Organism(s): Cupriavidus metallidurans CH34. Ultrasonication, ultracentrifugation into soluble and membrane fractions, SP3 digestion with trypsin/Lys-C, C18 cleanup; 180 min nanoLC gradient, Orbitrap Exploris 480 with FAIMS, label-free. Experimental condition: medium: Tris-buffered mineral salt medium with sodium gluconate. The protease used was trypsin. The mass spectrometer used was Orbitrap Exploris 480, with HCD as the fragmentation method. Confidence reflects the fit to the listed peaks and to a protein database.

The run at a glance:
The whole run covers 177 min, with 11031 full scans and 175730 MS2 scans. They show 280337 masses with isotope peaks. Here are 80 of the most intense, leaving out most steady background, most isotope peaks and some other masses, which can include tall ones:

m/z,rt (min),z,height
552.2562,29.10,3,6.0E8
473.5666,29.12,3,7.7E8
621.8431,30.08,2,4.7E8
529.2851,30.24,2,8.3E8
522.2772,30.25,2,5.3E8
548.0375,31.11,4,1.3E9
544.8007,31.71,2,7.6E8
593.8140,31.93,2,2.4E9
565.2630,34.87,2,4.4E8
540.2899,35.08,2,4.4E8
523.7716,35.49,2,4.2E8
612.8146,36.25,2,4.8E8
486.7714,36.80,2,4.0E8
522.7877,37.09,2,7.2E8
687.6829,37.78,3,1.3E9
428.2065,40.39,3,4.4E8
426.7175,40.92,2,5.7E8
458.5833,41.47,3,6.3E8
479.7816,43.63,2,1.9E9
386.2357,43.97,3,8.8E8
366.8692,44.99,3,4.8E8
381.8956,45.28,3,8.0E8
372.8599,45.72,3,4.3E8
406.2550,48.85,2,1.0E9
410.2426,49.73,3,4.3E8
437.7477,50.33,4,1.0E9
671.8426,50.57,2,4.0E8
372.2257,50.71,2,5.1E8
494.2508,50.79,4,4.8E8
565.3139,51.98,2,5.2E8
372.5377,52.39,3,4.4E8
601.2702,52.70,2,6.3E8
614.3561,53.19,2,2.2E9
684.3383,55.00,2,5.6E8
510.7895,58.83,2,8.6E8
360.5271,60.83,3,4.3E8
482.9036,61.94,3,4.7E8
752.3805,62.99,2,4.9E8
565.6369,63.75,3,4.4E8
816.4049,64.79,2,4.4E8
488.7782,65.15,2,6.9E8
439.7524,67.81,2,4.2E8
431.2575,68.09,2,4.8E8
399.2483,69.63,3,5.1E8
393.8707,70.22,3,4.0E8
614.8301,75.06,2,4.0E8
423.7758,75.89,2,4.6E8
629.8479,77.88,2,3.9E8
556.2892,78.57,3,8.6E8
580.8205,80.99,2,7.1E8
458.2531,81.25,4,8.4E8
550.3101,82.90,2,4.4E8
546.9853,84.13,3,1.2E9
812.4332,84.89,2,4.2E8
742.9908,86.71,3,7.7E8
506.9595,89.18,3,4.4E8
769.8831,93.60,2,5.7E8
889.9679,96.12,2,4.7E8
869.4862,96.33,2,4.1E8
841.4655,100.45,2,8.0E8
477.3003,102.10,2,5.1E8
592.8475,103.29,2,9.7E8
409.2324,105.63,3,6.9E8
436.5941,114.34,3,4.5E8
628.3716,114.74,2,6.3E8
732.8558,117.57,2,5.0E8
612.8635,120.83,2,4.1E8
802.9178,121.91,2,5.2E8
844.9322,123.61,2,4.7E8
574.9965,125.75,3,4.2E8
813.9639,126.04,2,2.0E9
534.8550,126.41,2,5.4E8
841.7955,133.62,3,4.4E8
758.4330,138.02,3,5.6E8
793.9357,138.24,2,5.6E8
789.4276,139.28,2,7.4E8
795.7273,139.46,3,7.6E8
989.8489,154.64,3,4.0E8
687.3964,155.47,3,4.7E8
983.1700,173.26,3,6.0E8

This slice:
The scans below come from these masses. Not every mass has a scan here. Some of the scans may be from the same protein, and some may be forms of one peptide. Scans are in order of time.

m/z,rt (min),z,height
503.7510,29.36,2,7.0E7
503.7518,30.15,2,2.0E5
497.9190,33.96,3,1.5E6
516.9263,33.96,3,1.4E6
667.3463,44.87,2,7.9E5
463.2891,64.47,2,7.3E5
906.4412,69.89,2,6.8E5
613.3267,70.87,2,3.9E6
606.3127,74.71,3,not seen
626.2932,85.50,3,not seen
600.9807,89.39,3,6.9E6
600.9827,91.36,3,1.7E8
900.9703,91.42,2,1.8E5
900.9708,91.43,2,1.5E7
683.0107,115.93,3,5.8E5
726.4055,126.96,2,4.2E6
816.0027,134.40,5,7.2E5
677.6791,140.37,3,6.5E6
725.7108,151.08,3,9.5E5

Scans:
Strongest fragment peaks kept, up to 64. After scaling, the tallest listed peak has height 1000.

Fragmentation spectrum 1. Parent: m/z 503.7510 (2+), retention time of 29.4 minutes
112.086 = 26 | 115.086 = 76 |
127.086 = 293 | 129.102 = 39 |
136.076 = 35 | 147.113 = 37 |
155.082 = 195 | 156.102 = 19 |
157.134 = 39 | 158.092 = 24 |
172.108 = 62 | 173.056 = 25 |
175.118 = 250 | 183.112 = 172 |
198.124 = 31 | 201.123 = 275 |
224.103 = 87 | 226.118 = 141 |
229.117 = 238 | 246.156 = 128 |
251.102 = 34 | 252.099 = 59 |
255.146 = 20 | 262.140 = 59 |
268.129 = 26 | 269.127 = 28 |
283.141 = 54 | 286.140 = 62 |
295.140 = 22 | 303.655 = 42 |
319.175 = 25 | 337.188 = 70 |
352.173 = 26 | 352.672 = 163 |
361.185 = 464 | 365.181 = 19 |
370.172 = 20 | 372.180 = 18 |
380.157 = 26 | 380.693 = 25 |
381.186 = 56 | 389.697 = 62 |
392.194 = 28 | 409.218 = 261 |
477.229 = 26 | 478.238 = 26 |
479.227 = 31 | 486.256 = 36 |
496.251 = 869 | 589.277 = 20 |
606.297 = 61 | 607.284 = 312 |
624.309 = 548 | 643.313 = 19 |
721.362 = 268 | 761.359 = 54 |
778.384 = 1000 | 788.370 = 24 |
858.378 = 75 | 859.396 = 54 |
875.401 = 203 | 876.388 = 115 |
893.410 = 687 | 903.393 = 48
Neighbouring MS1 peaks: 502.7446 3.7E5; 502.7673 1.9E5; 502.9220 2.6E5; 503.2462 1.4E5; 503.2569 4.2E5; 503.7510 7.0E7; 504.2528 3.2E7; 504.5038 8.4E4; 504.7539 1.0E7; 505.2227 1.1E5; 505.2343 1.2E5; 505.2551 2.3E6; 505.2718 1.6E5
Peptide call: LDGPQSYAR
Assignment confidence: 0.99
From: Substrate-binding region of ABC-type glycine betaine transport system: QATfamily (Rmet_0800, Q1LQ90)
Assignments: 778.384 = y7, 496.251 = y4, 893.410 = y8, 624.309 = y5, 361.185 = y6++, 607.284 = y5-NH3, 127.086 = internal GP-CO, 201.123 = a2, 721.362 = y6, 409.218 = y3, 175.118 = y1, 229.117 = b2, 875.401 = y8-H2O, 155.082 = internal GP, 352.672 = y6-NH3++, 226.118 = internal PQ, 246.156 = y2, 876.388 = y8-NH3, 286.140 = b3, 389.697 = y7++, 606.297 = y5-H2O, 381.186 = y7-NH3++, 283.141 = internal GPQ, 303.655 = y5-H2O++, 136.076 = immonium Y, 251.102 = internal SY, 198.124 = internal PQ-CO, 479.227 = y4-NH3, 392.194 = y3-NH3, 478.238 = y4-H2O, 268.129 = b3-H2O, 112.086 = immonium R-NH3, 380.693 = y7-H2O++, 173.056 = internal DG, 158.092 = y1-NH3, 370.172 = internal GPQS, 365.181 = b4-H2O

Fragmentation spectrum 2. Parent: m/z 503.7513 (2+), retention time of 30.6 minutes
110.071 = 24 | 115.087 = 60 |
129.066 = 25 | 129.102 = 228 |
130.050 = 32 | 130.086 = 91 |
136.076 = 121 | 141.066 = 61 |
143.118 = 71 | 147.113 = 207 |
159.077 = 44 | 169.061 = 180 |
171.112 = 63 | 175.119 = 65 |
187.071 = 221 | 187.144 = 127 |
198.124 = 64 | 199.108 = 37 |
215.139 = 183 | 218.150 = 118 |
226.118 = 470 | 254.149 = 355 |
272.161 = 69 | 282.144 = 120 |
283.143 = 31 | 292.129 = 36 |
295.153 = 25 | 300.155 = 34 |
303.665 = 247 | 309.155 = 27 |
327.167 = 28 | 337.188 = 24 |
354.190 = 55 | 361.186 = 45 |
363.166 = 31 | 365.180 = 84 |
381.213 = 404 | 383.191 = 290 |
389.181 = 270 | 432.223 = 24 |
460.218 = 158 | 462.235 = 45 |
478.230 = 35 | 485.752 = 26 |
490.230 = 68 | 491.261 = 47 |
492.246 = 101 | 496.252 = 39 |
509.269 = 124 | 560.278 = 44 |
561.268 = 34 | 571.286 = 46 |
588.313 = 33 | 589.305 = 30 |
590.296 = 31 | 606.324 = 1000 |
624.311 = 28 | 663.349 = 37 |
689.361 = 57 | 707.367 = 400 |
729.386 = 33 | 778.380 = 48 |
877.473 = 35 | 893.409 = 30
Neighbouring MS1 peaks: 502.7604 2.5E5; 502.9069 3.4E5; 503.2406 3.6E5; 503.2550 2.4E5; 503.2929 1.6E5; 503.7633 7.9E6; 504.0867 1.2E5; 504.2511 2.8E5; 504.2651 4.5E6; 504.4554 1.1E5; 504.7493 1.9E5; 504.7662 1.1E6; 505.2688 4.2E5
The same precursor as scan 1. The peaks in common include that scan's y1, y4, y5, y6++, y7 and y8.
Peptide call: LDGPQSYAR
Assignment confidence: 0.90
From: Substrate-binding region of ABC-type glycine betaine transport system: QATfamily (Rmet_0800, Q1LQ90)
Assignments: 383.191 = b4, 136.076 = immonium Y, 365.180 = b4-H2O, 175.119 = y1, 778.380 = y7, 361.186 = y6++, 496.252 = y4, 893.409 = y8, 624.311 = y5

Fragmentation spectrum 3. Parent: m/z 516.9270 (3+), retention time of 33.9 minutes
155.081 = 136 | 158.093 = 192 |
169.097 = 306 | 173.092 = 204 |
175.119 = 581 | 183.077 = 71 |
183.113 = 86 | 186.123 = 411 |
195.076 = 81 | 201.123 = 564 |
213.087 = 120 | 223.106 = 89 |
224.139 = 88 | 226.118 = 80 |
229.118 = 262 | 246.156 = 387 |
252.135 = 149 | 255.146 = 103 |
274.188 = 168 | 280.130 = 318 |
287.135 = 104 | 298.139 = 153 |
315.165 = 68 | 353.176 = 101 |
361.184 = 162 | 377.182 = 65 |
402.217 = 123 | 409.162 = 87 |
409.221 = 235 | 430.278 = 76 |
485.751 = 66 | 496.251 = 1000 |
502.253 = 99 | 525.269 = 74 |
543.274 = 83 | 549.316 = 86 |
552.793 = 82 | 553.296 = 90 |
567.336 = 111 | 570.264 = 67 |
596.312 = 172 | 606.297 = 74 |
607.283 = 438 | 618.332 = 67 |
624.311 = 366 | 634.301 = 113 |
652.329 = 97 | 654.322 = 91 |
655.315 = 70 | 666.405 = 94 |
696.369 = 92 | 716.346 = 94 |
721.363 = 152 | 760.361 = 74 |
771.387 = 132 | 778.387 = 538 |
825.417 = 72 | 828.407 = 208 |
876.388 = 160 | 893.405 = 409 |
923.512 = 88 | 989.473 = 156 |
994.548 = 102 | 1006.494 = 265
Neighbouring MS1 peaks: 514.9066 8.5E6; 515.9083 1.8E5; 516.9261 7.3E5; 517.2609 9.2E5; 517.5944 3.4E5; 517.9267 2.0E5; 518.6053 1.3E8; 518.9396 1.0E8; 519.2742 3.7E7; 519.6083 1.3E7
Relative to scan 2, this peptide measures about 542.27 Da heavier. Recurring here: that scan's y1, y4, y5, y6++, y7 and y8.
Peptide call: VEEK(+57.02)LDGPQSYAR
Assignment confidence: 0.70
Other candidates: something unlisted, 0.30
From: Substrate-binding region of ABC-type glycine betaine transport system: QATfamily (Rmet_0800, Q1LQ90), if the peptide is right
Assignments: 496.251 = y4, 175.119 = y1, 201.123 = a2, 778.387 = y7, 607.283 = y5-NH3, 893.405 = y8, 246.156 = y2, 624.311 = y5, 1006.494 = y9, 229.118 = b2, 409.221 = y3, 828.407 = b7, 158.093 = y1-NH3, 596.312 = y10++, 361.184 = y6++, 876.388 = y8-NH3, 989.473 = y9-NH3, 721.363 = y6, 155.081 = internal GP, 771.387 = b6, 716.346 = y12-H2O++, 543.274 = b4, 226.118 = internal PQ, 760.361 = y7-H2O, 525.269 = b4-H2O, 606.297 = y5-H2O, 315.165 = internal EK(+57.02)

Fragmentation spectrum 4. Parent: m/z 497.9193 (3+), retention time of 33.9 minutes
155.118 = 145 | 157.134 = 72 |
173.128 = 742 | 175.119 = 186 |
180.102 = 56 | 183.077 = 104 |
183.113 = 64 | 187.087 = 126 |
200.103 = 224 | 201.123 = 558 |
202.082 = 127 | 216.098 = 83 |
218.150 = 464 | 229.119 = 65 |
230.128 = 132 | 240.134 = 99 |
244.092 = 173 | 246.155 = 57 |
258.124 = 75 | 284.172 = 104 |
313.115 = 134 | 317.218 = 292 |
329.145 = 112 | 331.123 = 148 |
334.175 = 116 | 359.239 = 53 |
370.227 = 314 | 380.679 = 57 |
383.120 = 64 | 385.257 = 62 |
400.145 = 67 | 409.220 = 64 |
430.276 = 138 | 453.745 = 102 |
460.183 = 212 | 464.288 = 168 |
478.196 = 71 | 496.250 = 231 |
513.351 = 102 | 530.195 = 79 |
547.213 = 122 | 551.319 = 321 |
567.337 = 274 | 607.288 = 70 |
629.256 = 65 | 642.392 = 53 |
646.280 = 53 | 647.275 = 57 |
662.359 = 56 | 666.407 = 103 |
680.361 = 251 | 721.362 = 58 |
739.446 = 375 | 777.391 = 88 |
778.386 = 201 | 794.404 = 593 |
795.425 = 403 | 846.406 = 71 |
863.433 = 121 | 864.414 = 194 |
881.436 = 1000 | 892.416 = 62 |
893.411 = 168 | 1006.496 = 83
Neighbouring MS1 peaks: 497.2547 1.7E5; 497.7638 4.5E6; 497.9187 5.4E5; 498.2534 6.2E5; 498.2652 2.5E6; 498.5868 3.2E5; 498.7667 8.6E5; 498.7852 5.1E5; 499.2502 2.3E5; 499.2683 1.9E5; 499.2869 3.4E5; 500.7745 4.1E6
Relative to scan 2, this peptide measures about 485.25 Da heavier. The peaks in common include scan 2's y1, y4, y7 and y8.
Peptide call: VEEKLDGPQSYAR
Assignment confidence: 0.99
From: Substrate-binding region of ABC-type glycine betaine transport system: QATfamily (Rmet_0800, Q1LQ90)
Assignments: 201.123 = a2, 496.250 = y4, 778.386 = y7, 175.119 = y1, 893.411 = y8, 1006.496 = y9, 607.288 = y5-NH3, 229.119 = b2, 409.220 = y3, 721.362 = y6, 246.155 = y2
Likely interfering peptide: LSNESFVAK/2 at m/z 497.76, with 218.150 = y2, 317.218 = y3, 464.288 = y4, 551.319 = y5, 680.361 = y6, 794.404 = y7, 881.436 = y8

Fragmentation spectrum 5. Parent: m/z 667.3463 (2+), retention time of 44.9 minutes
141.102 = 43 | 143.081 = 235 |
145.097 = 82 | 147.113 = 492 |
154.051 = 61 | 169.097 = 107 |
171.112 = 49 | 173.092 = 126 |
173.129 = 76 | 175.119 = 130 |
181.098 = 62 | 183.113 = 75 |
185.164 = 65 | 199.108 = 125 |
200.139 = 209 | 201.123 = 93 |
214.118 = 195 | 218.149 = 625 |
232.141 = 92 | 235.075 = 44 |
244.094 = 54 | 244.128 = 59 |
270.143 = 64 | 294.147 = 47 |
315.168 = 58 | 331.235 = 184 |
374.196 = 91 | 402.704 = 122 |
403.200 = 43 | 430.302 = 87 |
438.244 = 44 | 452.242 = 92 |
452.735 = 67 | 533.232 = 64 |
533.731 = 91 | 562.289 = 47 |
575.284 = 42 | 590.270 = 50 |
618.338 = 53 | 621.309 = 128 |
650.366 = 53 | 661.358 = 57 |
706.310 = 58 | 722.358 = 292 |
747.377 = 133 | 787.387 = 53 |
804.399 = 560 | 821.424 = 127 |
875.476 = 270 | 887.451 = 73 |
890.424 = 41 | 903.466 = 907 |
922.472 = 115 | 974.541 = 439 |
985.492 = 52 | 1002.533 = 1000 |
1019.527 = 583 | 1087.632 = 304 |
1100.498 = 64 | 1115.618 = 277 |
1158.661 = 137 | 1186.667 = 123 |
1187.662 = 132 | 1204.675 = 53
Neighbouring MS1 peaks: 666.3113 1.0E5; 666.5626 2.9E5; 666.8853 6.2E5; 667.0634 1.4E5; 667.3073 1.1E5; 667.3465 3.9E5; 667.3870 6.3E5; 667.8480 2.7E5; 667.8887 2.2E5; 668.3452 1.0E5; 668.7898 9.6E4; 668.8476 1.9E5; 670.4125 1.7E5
Peptide call: AAATPTVTGGNAFR
Assignment confidence: 0.99
From: Prolyl 4-hydroxylase (Rmet_3098, Q1LIQ6)
Assignments: 1019.527 = y10, 804.399 = y8-NH3, 722.358 = y7, 143.081 = b2, 214.118 = b3, 175.119 = y1, 621.309 = y6, 821.424 = y8, 402.704 = y8-NH3++, 922.472 = y9, 452.735 = y9-H2O++, 270.143 = internal ATP, 244.128 = internal AAT, 315.168 = b4
Likely interfering peptide: RVQAYEGVVIAK/2 at m/z 666.88, with 147.113 = y1, 218.149 = y2, 331.235 = y3, 430.302 = y4, 618.338 = b5, 747.377 = b6, 903.466 = b8, 1002.533 = b9, 1115.618 = b10

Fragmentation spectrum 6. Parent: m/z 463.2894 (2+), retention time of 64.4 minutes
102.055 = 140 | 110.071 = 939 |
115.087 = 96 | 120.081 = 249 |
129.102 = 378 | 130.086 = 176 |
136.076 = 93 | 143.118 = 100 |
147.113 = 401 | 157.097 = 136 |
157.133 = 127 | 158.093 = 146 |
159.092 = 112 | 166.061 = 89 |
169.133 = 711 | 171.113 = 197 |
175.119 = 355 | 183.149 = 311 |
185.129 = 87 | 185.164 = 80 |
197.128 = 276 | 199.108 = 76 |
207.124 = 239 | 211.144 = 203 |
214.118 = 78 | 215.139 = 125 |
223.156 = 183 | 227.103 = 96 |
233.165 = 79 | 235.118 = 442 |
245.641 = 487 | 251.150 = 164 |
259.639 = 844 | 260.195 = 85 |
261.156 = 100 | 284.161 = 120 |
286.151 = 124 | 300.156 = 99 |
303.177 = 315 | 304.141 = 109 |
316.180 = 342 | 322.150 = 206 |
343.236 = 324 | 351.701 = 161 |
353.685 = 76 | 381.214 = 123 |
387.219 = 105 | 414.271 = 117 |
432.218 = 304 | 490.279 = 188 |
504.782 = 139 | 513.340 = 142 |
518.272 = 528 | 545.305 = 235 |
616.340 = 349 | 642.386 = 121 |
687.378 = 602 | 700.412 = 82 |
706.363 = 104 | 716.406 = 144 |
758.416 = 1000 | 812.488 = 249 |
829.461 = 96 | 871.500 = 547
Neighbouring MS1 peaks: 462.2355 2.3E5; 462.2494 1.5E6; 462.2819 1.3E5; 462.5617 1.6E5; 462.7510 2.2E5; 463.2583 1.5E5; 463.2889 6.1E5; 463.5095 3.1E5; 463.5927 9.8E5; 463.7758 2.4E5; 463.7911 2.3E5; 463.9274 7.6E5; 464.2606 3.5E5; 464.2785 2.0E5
Peptide call: IGLEVAPVK
Assignment confidence: 0.90
From: Prolyl 4-hydroxylase (Rmet_3098, Q1LIQ6)
Assignments: 147.113 = y1, 129.102 = y1-H2O, 343.236 = y3, 812.488 = y8, 171.113 = b2, 130.086 = y1-NH3, 513.340 = y5, 102.055 = immonium E, 642.386 = y6, 414.271 = y4, 143.118 = a2

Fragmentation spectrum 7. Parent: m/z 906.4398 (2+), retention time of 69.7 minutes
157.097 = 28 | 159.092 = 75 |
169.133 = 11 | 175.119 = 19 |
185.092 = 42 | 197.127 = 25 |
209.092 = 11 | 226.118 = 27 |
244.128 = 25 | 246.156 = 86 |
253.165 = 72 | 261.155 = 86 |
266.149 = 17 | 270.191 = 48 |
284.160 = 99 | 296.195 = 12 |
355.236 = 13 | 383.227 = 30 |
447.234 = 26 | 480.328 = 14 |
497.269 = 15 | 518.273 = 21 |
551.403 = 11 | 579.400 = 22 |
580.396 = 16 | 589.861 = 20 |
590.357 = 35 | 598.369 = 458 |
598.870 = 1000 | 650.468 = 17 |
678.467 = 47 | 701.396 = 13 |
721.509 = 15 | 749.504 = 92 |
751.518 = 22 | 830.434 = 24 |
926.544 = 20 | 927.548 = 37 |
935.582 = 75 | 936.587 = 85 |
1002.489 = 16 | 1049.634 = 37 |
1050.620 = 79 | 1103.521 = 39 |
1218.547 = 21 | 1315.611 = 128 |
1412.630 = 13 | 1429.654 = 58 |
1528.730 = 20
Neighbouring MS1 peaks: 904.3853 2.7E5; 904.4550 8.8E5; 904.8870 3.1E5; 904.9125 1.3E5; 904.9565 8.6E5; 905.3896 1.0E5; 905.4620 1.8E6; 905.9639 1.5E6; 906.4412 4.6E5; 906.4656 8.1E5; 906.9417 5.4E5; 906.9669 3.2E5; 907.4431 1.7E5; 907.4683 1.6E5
Peptide call: SPVVNPDTGDENLIDAR
Assignment confidence: 0.99
From: Prolyl 4-hydroxylase (Rmet_3098, Q1LIQ6)
Assignments: 1315.611 = y12, 284.160 = b3, 246.156 = y2, 1429.654 = y13, 185.092 = b2, 1103.521 = y10, 383.227 = b4, 157.097 = a2, 830.434 = y7, 1218.547 = y11, 1528.730 = y14, 175.119 = y1, 266.149 = b3-H2O, 1002.489 = y9, 497.269 = b5, 355.236 = a4, 701.396 = y6, 1412.630 = y13-NH3, 296.195 = internal PVV

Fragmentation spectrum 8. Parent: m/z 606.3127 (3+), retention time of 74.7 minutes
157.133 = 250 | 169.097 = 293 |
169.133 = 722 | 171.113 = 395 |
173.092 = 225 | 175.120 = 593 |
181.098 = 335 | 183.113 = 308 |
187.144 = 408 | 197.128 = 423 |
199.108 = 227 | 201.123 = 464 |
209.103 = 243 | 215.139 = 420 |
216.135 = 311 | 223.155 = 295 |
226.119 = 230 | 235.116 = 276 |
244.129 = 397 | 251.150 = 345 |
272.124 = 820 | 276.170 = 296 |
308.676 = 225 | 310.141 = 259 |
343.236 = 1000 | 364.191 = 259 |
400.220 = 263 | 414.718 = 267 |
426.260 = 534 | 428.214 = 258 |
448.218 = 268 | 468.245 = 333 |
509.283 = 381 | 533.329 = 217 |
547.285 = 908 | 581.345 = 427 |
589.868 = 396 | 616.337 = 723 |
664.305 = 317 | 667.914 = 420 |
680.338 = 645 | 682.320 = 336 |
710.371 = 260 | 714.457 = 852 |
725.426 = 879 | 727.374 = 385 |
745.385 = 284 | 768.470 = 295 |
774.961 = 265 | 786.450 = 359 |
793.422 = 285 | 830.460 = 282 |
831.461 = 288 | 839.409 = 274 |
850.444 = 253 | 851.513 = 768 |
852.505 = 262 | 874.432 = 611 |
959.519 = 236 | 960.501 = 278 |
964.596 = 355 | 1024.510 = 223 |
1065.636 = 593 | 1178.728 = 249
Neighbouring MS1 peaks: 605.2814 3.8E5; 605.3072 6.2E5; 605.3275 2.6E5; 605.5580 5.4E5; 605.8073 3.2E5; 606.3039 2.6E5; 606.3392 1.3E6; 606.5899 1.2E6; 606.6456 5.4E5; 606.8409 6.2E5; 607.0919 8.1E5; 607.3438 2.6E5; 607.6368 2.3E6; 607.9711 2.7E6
Peptide call: AHGVDTTLTAGLGSTLM(+15.99)R
Assignment confidence: 0.90
From: Substrate-binding region of ABC-type glycine betaine transport system: QATfamily (Rmet_0800, Q1LQ90)
Assignments: 616.337 = y6-CH4SO, 680.338 = y6, 175.120 = y1, 786.450 = y8-CH4SO, 682.320 = b7, 664.305 = b7-H2O, 793.422 = y7, 850.444 = y8, 209.103 = b2, 1024.510 = b11
Likely interfering peptide: FKGDVPTEVDGVLTLHGVSKPVK/4 at m/z 606.34, with 276.170 = b2, 343.236 = y3, 448.218 = b4, 547.285 = b5, 745.385 = b7, 851.513 = y8, 874.432 = b8, 964.596 = y9, 1065.636 = y10, 1178.728 = y11

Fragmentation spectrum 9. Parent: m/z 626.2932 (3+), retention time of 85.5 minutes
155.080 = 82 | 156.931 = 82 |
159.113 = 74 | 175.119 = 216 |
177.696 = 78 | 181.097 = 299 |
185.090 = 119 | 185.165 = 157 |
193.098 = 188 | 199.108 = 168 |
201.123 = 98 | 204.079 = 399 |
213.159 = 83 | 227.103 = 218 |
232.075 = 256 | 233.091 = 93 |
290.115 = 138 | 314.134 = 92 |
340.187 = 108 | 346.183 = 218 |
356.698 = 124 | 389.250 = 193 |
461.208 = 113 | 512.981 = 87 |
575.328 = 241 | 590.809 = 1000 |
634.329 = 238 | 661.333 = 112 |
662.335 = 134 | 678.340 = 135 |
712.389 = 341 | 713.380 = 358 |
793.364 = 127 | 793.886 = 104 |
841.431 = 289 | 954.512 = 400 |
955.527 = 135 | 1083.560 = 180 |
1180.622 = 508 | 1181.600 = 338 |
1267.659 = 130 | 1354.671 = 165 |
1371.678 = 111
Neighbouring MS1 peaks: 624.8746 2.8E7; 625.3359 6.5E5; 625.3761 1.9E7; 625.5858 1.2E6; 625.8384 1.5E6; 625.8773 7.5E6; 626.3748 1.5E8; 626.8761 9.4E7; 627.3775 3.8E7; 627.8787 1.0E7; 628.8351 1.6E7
Peptide call: AGYC(+57.02)ASSPELEHWLTR
Assignment confidence: 0.99
From: Prolyl 4-hydroxylase (Rmet_3098, Q1LIQ6)
Assignments: 590.809 = y9++, 1180.622 = y9, 954.512 = y7, 204.079 = internal C(+57.02)A-CO, 712.389 = y5, 841.431 = y6, 232.075 = internal C(+57.02)A, 575.328 = y4, 634.329 = y10++, 227.103 = internal PE, 175.119 = y1, 389.250 = y3, 1083.560 = y8, 199.108 = internal PE-CO, 1354.671 = y11, 1267.659 = y10, 793.364 = y13++, 356.698 = y5++, 185.090 = internal SP, 340.187 = internal PEL, 314.134 = internal SPE

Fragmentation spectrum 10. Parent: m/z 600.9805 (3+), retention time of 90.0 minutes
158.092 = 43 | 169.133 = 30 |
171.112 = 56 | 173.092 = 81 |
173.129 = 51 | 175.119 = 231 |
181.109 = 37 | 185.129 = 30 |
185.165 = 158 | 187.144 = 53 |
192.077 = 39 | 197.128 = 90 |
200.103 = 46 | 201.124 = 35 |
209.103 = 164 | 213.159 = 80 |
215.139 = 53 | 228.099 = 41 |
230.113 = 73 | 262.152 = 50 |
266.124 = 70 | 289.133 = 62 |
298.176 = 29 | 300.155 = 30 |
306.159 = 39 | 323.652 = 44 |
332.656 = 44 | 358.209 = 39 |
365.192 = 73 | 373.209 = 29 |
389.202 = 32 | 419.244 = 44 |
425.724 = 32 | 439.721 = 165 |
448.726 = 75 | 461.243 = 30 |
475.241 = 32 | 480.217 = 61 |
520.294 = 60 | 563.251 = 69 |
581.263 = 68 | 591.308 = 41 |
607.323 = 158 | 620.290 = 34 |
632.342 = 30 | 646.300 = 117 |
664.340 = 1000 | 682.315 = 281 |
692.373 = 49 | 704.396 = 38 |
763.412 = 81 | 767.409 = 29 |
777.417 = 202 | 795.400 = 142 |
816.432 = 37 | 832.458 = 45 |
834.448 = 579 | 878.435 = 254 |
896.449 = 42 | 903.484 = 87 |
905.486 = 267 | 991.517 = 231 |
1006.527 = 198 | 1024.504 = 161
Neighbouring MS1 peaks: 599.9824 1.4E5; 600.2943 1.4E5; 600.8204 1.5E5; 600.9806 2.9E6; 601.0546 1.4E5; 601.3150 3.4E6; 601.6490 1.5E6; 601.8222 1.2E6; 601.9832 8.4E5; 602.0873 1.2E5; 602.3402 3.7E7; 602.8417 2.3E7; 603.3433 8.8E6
Relative to scan 8, the neutral mass is about 16.00 Da lighter. Recurring here: that scan's b2, b7, b11 and y1. Shifted by that mass: that scan's y6 to 664.340, y8 to 834.448.
Peptide call: AHGVDTTLTAGLGSTLMR
Assignment confidence: 0.99
From: Substrate-binding region of ABC-type glycine betaine transport system: QATfamily (Rmet_0800, Q1LQ90)
Assignments: 664.340 = y6, 834.448 = y8, 682.315 = b7, 905.486 = y9, 878.435 = b9-H2O, 175.119 = y1, 1006.527 = y10, 439.721 = b9-H2O++, 209.103 = b2, 1024.504 = b11, 607.323 = y5, 795.400 = b8, 197.128 = internal TL-H2O, 173.092 = internal TA, 448.726 = b9++, 230.113 = internal TAG, 365.192 = b4, 266.124 = b3, 563.251 = b6-H2O, 581.263 = b6, 289.133 = y2-NH3, 480.217 = b5, 520.294 = y4, 171.112 = internal GL, 187.144 = internal TL-CO, 215.139 = internal TL, 332.656 = b7-H2O++, 419.244 = y3, 158.092 = y1-NH3, 896.449 = b9, 306.159 = y2, 181.109 = a2, 816.432 = y8-H2O, 475.241 = b10-H2O++, 767.409 = a8

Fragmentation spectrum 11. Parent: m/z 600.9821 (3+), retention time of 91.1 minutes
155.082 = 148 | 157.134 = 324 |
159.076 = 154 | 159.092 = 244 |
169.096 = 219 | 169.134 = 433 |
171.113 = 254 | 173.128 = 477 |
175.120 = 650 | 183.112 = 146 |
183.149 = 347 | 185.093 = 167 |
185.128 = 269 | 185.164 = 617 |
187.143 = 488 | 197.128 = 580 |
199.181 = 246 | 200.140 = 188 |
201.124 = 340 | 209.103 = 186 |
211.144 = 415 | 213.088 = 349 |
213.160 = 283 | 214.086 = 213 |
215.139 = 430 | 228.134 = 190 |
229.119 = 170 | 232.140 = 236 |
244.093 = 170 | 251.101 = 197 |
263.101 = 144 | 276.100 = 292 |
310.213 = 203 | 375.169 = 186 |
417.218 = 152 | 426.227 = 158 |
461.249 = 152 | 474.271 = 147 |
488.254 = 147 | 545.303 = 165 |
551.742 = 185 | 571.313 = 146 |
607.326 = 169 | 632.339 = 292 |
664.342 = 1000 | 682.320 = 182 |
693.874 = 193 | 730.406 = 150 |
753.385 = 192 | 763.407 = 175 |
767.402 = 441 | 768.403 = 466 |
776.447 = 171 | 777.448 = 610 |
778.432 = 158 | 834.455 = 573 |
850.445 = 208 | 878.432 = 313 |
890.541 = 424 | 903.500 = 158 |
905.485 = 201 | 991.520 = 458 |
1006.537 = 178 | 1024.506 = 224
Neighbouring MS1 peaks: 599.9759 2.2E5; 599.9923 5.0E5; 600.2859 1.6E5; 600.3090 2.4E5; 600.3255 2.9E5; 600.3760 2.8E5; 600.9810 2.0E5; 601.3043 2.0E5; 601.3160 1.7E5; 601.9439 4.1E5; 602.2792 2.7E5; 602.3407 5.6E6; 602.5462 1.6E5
Same precursor as scan 10. The peaks in common include that scan's b7, b11, y1, y5, y6, y8, y9 and y10.
Peptide call: AHGVDTTLTAGLGSTLMR
Assignment confidence: 0.99
From: Substrate-binding region of ABC-type glycine betaine transport system: QATfamily (Rmet_0800, Q1LQ90)
Assignments: 664.342 = y6, 175.120 = y1, 834.455 = y8, 768.403 = y15++, 878.432 = b9-H2O, 1024.506 = b11, 905.485 = y9, 228.134 = internal GLG, 209.103 = b2, 682.320 = b7, 1006.537 = y10, 607.326 = y5

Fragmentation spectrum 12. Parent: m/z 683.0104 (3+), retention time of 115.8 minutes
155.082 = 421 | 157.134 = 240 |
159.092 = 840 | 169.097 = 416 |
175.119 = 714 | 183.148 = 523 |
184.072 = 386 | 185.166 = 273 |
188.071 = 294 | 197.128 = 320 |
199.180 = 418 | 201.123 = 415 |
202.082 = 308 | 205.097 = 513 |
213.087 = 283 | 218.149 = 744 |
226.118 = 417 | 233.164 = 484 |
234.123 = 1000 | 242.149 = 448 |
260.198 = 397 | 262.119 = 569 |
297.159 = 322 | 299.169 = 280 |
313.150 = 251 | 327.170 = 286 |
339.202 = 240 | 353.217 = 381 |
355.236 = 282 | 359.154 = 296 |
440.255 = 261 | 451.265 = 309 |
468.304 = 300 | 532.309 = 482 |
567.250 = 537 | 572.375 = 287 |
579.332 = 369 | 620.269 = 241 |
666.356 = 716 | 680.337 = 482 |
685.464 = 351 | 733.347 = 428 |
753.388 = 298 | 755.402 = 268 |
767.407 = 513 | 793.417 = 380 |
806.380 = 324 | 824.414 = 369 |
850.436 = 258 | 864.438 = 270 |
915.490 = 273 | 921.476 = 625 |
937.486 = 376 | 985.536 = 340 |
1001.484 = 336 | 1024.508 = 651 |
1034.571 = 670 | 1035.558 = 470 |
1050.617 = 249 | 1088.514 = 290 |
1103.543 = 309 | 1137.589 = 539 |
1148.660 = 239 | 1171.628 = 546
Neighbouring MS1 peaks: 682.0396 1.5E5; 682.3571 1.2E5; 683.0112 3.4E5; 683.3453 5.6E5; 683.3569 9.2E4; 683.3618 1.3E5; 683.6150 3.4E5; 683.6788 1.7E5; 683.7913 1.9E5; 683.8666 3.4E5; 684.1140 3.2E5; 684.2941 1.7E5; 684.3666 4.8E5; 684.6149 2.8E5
Peptide call: NFTEQLILSSM(+15.99)TSQYLR
Assignment confidence: 0.99
From: Substrate-binding region of ABC-type glycine betaine transport system: QATfamily (Rmet_0800, Q1LQ90)
Assignments: 234.123 = a2, 666.356 = y5, 175.119 = y1, 1024.508 = y9-CH4SO, 262.119 = b2, 1137.589 = y10-CH4SO, 767.407 = y6, 733.347 = b6, 579.332 = y4, 1001.484 = y8, 451.265 = y3, 359.154 = internal TEQ, 1088.514 = y9, 355.236 = internal QLI, 620.269 = b5

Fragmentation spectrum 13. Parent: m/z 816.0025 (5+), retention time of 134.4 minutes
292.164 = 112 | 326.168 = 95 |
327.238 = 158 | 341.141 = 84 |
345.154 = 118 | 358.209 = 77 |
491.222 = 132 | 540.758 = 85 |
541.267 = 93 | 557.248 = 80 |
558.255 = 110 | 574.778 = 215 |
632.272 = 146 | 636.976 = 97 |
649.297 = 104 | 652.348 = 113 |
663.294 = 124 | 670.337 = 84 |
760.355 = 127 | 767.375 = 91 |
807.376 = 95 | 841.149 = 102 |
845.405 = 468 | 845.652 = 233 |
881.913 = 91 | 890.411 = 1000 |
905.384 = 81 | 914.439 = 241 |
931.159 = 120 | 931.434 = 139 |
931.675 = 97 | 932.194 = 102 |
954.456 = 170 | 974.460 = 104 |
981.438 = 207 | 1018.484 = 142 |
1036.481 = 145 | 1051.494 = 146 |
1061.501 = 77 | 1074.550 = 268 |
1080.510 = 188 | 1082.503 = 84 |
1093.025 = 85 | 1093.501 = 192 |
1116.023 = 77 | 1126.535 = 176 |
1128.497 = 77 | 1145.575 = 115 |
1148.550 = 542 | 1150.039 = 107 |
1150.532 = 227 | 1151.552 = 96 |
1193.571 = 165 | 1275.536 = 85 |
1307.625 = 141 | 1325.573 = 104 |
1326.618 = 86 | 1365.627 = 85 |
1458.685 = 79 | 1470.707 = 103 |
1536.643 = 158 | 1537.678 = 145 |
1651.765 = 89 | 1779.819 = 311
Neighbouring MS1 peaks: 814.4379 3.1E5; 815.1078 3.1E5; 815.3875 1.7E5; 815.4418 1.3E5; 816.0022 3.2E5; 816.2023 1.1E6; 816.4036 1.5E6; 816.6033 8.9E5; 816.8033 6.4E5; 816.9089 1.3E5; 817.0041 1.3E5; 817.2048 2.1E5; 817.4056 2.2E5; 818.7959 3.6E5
Peptide call: IAAVTGWPVEHGEGFQVLNYKPGGEYQPHFDFFNPK
Assignment confidence: 0.90
From: Prolyl 4-hydroxylase (Rmet_3098, Q1LIQ6)
Assignments: 890.411 = y15++, 1148.550 = y9, 1779.819 = y15, 914.439 = y7, 574.778 = y9++, 1126.535 = y29+++, 954.456 = y16++, 1051.494 = y8, 345.154 = internal TGW, 652.348 = y5, 649.297 = internal PVEHGE, 767.375 = y6, 1093.025 = y18++, 358.209 = y3

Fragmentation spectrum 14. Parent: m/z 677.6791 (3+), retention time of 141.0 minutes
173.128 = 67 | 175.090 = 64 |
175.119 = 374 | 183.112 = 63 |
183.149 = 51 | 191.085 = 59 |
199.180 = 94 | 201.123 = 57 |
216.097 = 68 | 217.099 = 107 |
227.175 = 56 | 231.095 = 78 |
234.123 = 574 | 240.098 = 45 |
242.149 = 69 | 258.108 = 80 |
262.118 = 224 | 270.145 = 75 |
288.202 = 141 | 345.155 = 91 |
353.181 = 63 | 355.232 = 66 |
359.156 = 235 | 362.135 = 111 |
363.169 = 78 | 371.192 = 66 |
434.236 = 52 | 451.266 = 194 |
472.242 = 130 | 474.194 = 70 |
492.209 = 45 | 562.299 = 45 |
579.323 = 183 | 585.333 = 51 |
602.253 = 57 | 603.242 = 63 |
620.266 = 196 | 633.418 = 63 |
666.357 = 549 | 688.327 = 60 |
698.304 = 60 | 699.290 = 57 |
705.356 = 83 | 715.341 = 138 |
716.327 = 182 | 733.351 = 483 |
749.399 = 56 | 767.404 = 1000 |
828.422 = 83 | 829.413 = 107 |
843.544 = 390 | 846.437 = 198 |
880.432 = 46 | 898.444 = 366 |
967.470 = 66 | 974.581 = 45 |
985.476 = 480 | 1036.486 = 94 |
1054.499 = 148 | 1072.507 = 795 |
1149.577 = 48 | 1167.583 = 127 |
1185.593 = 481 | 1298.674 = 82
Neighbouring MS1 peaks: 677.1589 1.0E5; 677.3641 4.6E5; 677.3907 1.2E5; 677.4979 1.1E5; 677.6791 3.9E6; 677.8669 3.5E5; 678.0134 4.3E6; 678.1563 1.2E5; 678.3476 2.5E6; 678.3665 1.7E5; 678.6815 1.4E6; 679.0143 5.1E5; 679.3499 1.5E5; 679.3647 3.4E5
Compared with scan 12, this peptide measures about 15.99 Da lighter. Recurring here: that scan's b2, b5, b6, y1, y3, y4, y5 and y6. Shifted by that mass: that scan's y8 to 985.476, y9 to 1072.507.
Peptide call: NFTEQLILSSMTSQYLR
Assignment confidence: 0.99
From: Substrate-binding region of ABC-type glycine betaine transport system: QATfamily (Rmet_0800, Q1LQ90)
Assignments: 767.404 = y6, 1072.507 = y9, 234.123 = a2, 666.357 = y5, 733.351 = b6, 1185.593 = y10, 985.476 = y8, 175.119 = y1, 898.444 = y7, 359.156 = internal TEQ, 262.118 = b2, 846.437 = b7, 620.266 = b5, 451.266 = y3, 579.323 = y4, 716.327 = b6-NH3, 1054.499 = y9-H2O, 288.202 = y2, 715.341 = b6-H2O, 472.242 = internal TEQL, 1167.583 = y10-H2O, 829.413 = b7-NH3, 199.180 = internal LI-CO, 345.155 = b3-H2O, 828.422 = b7-H2O, 705.356 = a6, 1298.674 = y11, 258.108 = internal EQ, 363.169 = b3, 474.194 = b4-H2O, 242.149 = internal QL, 216.097 = internal SQ, 173.128 = internal LS-CO, 371.192 = internal EQL, 967.470 = y8-H2O, 355.232 = internal QLI, 603.242 = b5-NH3, 353.181 = internal EQL-H2O, 183.112 = internal LS-H2O, 201.123 = internal LS, 602.253 = b5-H2O, 749.399 = y6-H2O, 227.175 = internal LI, 434.236 = y3-NH3, 880.432 = y7-H2O, 562.299 = y4-NH3, 240.098 = internal EQ-H2O, 492.209 = b4

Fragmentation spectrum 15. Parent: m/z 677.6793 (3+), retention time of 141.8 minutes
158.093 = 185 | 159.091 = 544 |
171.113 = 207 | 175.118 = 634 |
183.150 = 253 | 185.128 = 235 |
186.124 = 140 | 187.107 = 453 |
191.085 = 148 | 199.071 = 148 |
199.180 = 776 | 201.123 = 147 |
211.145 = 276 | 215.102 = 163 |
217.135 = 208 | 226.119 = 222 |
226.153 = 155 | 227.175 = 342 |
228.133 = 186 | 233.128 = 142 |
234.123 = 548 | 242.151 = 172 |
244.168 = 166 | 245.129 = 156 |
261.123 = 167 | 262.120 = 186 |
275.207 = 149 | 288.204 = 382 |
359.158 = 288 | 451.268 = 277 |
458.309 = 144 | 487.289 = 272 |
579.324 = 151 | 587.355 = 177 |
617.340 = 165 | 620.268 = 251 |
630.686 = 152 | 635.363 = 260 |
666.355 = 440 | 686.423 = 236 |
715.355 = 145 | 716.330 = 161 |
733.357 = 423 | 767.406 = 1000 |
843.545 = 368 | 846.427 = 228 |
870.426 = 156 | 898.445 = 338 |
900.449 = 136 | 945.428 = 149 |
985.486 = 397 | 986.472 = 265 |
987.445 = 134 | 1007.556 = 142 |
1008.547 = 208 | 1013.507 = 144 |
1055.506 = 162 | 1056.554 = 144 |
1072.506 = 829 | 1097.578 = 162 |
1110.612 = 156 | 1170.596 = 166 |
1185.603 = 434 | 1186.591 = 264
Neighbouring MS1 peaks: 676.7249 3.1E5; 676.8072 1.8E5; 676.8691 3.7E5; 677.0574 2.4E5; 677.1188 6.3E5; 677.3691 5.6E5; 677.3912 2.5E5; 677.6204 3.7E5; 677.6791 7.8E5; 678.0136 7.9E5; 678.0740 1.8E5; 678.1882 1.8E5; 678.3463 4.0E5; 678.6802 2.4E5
Same precursor as scan 14. Shared peaks include scan 14's y3, y4, y5, y6, y7, y8, y9 and y10.
Peptide call: NFTEQLILSSMTSQYLR
Assignment confidence: 0.99
From: Substrate-binding region of ABC-type glycine betaine transport system: QATfamily (Rmet_0800, Q1LQ90)
Assignments: 767.406 = y6, 1072.506 = y9, 199.180 = internal LI-CO, 175.118 = y1, 234.123 = a2, 666.355 = y5, 1185.603 = y10, 733.357 = b6, 985.486 = y8, 288.204 = y2, 227.175 = internal LI, 898.445 = y7, 359.158 = internal TEQ, 451.268 = y3, 620.268 = b5, 846.427 = b7, 262.120 = b2, 158.093 = y1-NH3, 242.151 = internal QL, 716.330 = b6-NH3, 579.324 = y4, 201.123 = internal LS, 715.355 = b6-H2O

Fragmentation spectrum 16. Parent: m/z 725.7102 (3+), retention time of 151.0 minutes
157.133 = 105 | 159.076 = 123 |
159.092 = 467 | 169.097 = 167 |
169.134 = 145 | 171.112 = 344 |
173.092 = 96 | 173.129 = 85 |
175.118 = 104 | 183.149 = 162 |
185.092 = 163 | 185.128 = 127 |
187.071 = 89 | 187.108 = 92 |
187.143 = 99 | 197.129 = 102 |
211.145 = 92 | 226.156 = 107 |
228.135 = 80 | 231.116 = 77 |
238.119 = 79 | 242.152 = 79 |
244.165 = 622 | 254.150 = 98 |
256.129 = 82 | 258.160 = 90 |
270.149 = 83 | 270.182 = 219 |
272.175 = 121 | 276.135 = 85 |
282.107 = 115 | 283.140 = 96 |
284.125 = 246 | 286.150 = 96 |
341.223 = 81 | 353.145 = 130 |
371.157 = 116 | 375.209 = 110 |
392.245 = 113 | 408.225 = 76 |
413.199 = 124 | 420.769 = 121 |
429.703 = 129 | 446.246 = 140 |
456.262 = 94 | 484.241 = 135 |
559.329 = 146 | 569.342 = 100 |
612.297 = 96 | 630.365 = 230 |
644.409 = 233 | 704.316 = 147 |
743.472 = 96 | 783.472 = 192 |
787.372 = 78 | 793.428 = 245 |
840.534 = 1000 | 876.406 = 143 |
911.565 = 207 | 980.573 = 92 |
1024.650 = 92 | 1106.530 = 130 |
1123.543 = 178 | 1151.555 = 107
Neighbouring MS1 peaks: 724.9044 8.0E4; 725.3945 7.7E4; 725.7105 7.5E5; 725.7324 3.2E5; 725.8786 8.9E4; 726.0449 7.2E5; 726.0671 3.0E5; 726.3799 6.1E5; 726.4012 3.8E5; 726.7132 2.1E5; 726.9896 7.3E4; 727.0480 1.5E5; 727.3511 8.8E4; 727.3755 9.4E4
Peptide call: GLVWLDPSAIN(+0.98)NTYALAMPK
Assignment confidence: 0.50
Other candidates: GLVWLDPSAINN(+0.98)TYALAMPK, 0.40
From: Substrate-binding region of ABC-type glycine betaine transport system: QATfamily (Rmet_0800, Q1LQ90)
Assignments under the best match: 244.165 = y2, 159.092 = immonium W, 171.112 = b2, 793.428 = y7, 630.365 = y6, 270.182 = b3, 1123.543 = y10, 559.329 = y5, 446.246 = y4, 484.241 = internal PSAIN(+0.98), 1106.530 = y10-NH3, 371.157 = internal DPSA, 375.209 = y3, 226.156 = y2-H2O, 569.342 = b5, 456.262 = b4, 256.129 = internal PSA, 238.119 = internal PSA-H2O

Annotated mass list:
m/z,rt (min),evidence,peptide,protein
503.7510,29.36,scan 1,LDGPQSYAR,Substrate-binding region of ABC-type glycine betaine transport system: QATfamily (Q1LQ90)
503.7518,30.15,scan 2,LDGPQSYAR,Substrate-binding region of ABC-type glycine betaine transport system: QATfamily (Q1LQ90)
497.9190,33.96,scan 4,VEEKLDGPQSYAR,Substrate-binding region of ABC-type glycine betaine transport system: QATfamily (Q1LQ90)
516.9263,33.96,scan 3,VEEK(+57.02)LDGPQSYAR (uncertain),"Substrate-binding region of ABC-type glycine betaine transport system: QATfamily (Q1LQ90), if the peptide is right"
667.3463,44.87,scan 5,AAATPTVTGGNAFR,Prolyl 4-hydroxylase (Q1LIQ6)
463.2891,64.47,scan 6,IGLEVAPVK,Prolyl 4-hydroxylase (Q1LIQ6)
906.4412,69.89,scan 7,SPVVNPDTGDENLIDAR,Prolyl 4-hydroxylase (Q1LIQ6)
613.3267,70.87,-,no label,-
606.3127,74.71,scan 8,AHGVDTTLTAGLGSTLM(+15.99)R,Substrate-binding region of ABC-type glycine betaine transport system: QATfamily (Q1LQ90)
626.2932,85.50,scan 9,AGYC(+57.02)ASSPELEHWLTR,Prolyl 4-hydroxylase (Q1LIQ6)
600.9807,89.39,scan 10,AHGVDTTLTAGLGSTLMR,Substrate-binding region of ABC-type glycine betaine transport system: QATfamily (Q1LQ90)
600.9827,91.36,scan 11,AHGVDTTLTAGLGSTLMR,Substrate-binding region of ABC-type glycine betaine transport system: QATfamily (Q1LQ90)
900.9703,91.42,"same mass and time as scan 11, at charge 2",AHGVDTTLTAGLGSTLMR,Substrate-binding region of ABC-type glycine betaine transport system: QATfamily (Q1LQ90)
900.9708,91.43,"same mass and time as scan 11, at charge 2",AHGVDTTLTAGLGSTLMR,Substrate-binding region of ABC-type glycine betaine transport system: QATfamily (Q1LQ90)
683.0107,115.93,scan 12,NFTEQLILSSM(+15.99)TSQYLR,Substrate-binding region of ABC-type glycine betaine transport system: QATfamily (Q1LQ90)
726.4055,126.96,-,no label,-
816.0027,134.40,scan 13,IAAVTGWPVEHGEGFQVLNYKPGGEYQPHFDFFNPK,Prolyl 4-hydroxylase (Q1LIQ6)
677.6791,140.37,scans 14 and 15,NFTEQLILSSMTSQYLR,Substrate-binding region of ABC-type glycine betaine transport system: QATfamily (Q1LQ90)
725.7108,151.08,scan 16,GLVWLDPSAIN(+0.98)NTYALAMPK (uncertain),Substrate-binding region of ABC-type glycine betaine transport system: QATfamily (Q1LQ90)

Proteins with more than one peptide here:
- Scans 1, 2, 4, 8, 10, 11, 12, 14, 15 and 16: 5 peptides of Substrate-binding region of ABC-type glycine betaine transport system: QATfamily (Rmet_0800, Q1LQ90). These scans cover residues 53-87, 112-124 and 133-152 of its 316 residues. Scan 3 may belong here too.
- Scans 5, 6, 7, 9 and 13: 5 peptides of Prolyl 4-hydroxylase (Rmet_3098, Q1LIQ6). These scans cover residues 7-22, 73-86, 129-145, 167-202 and 238-246 of its 293 residues.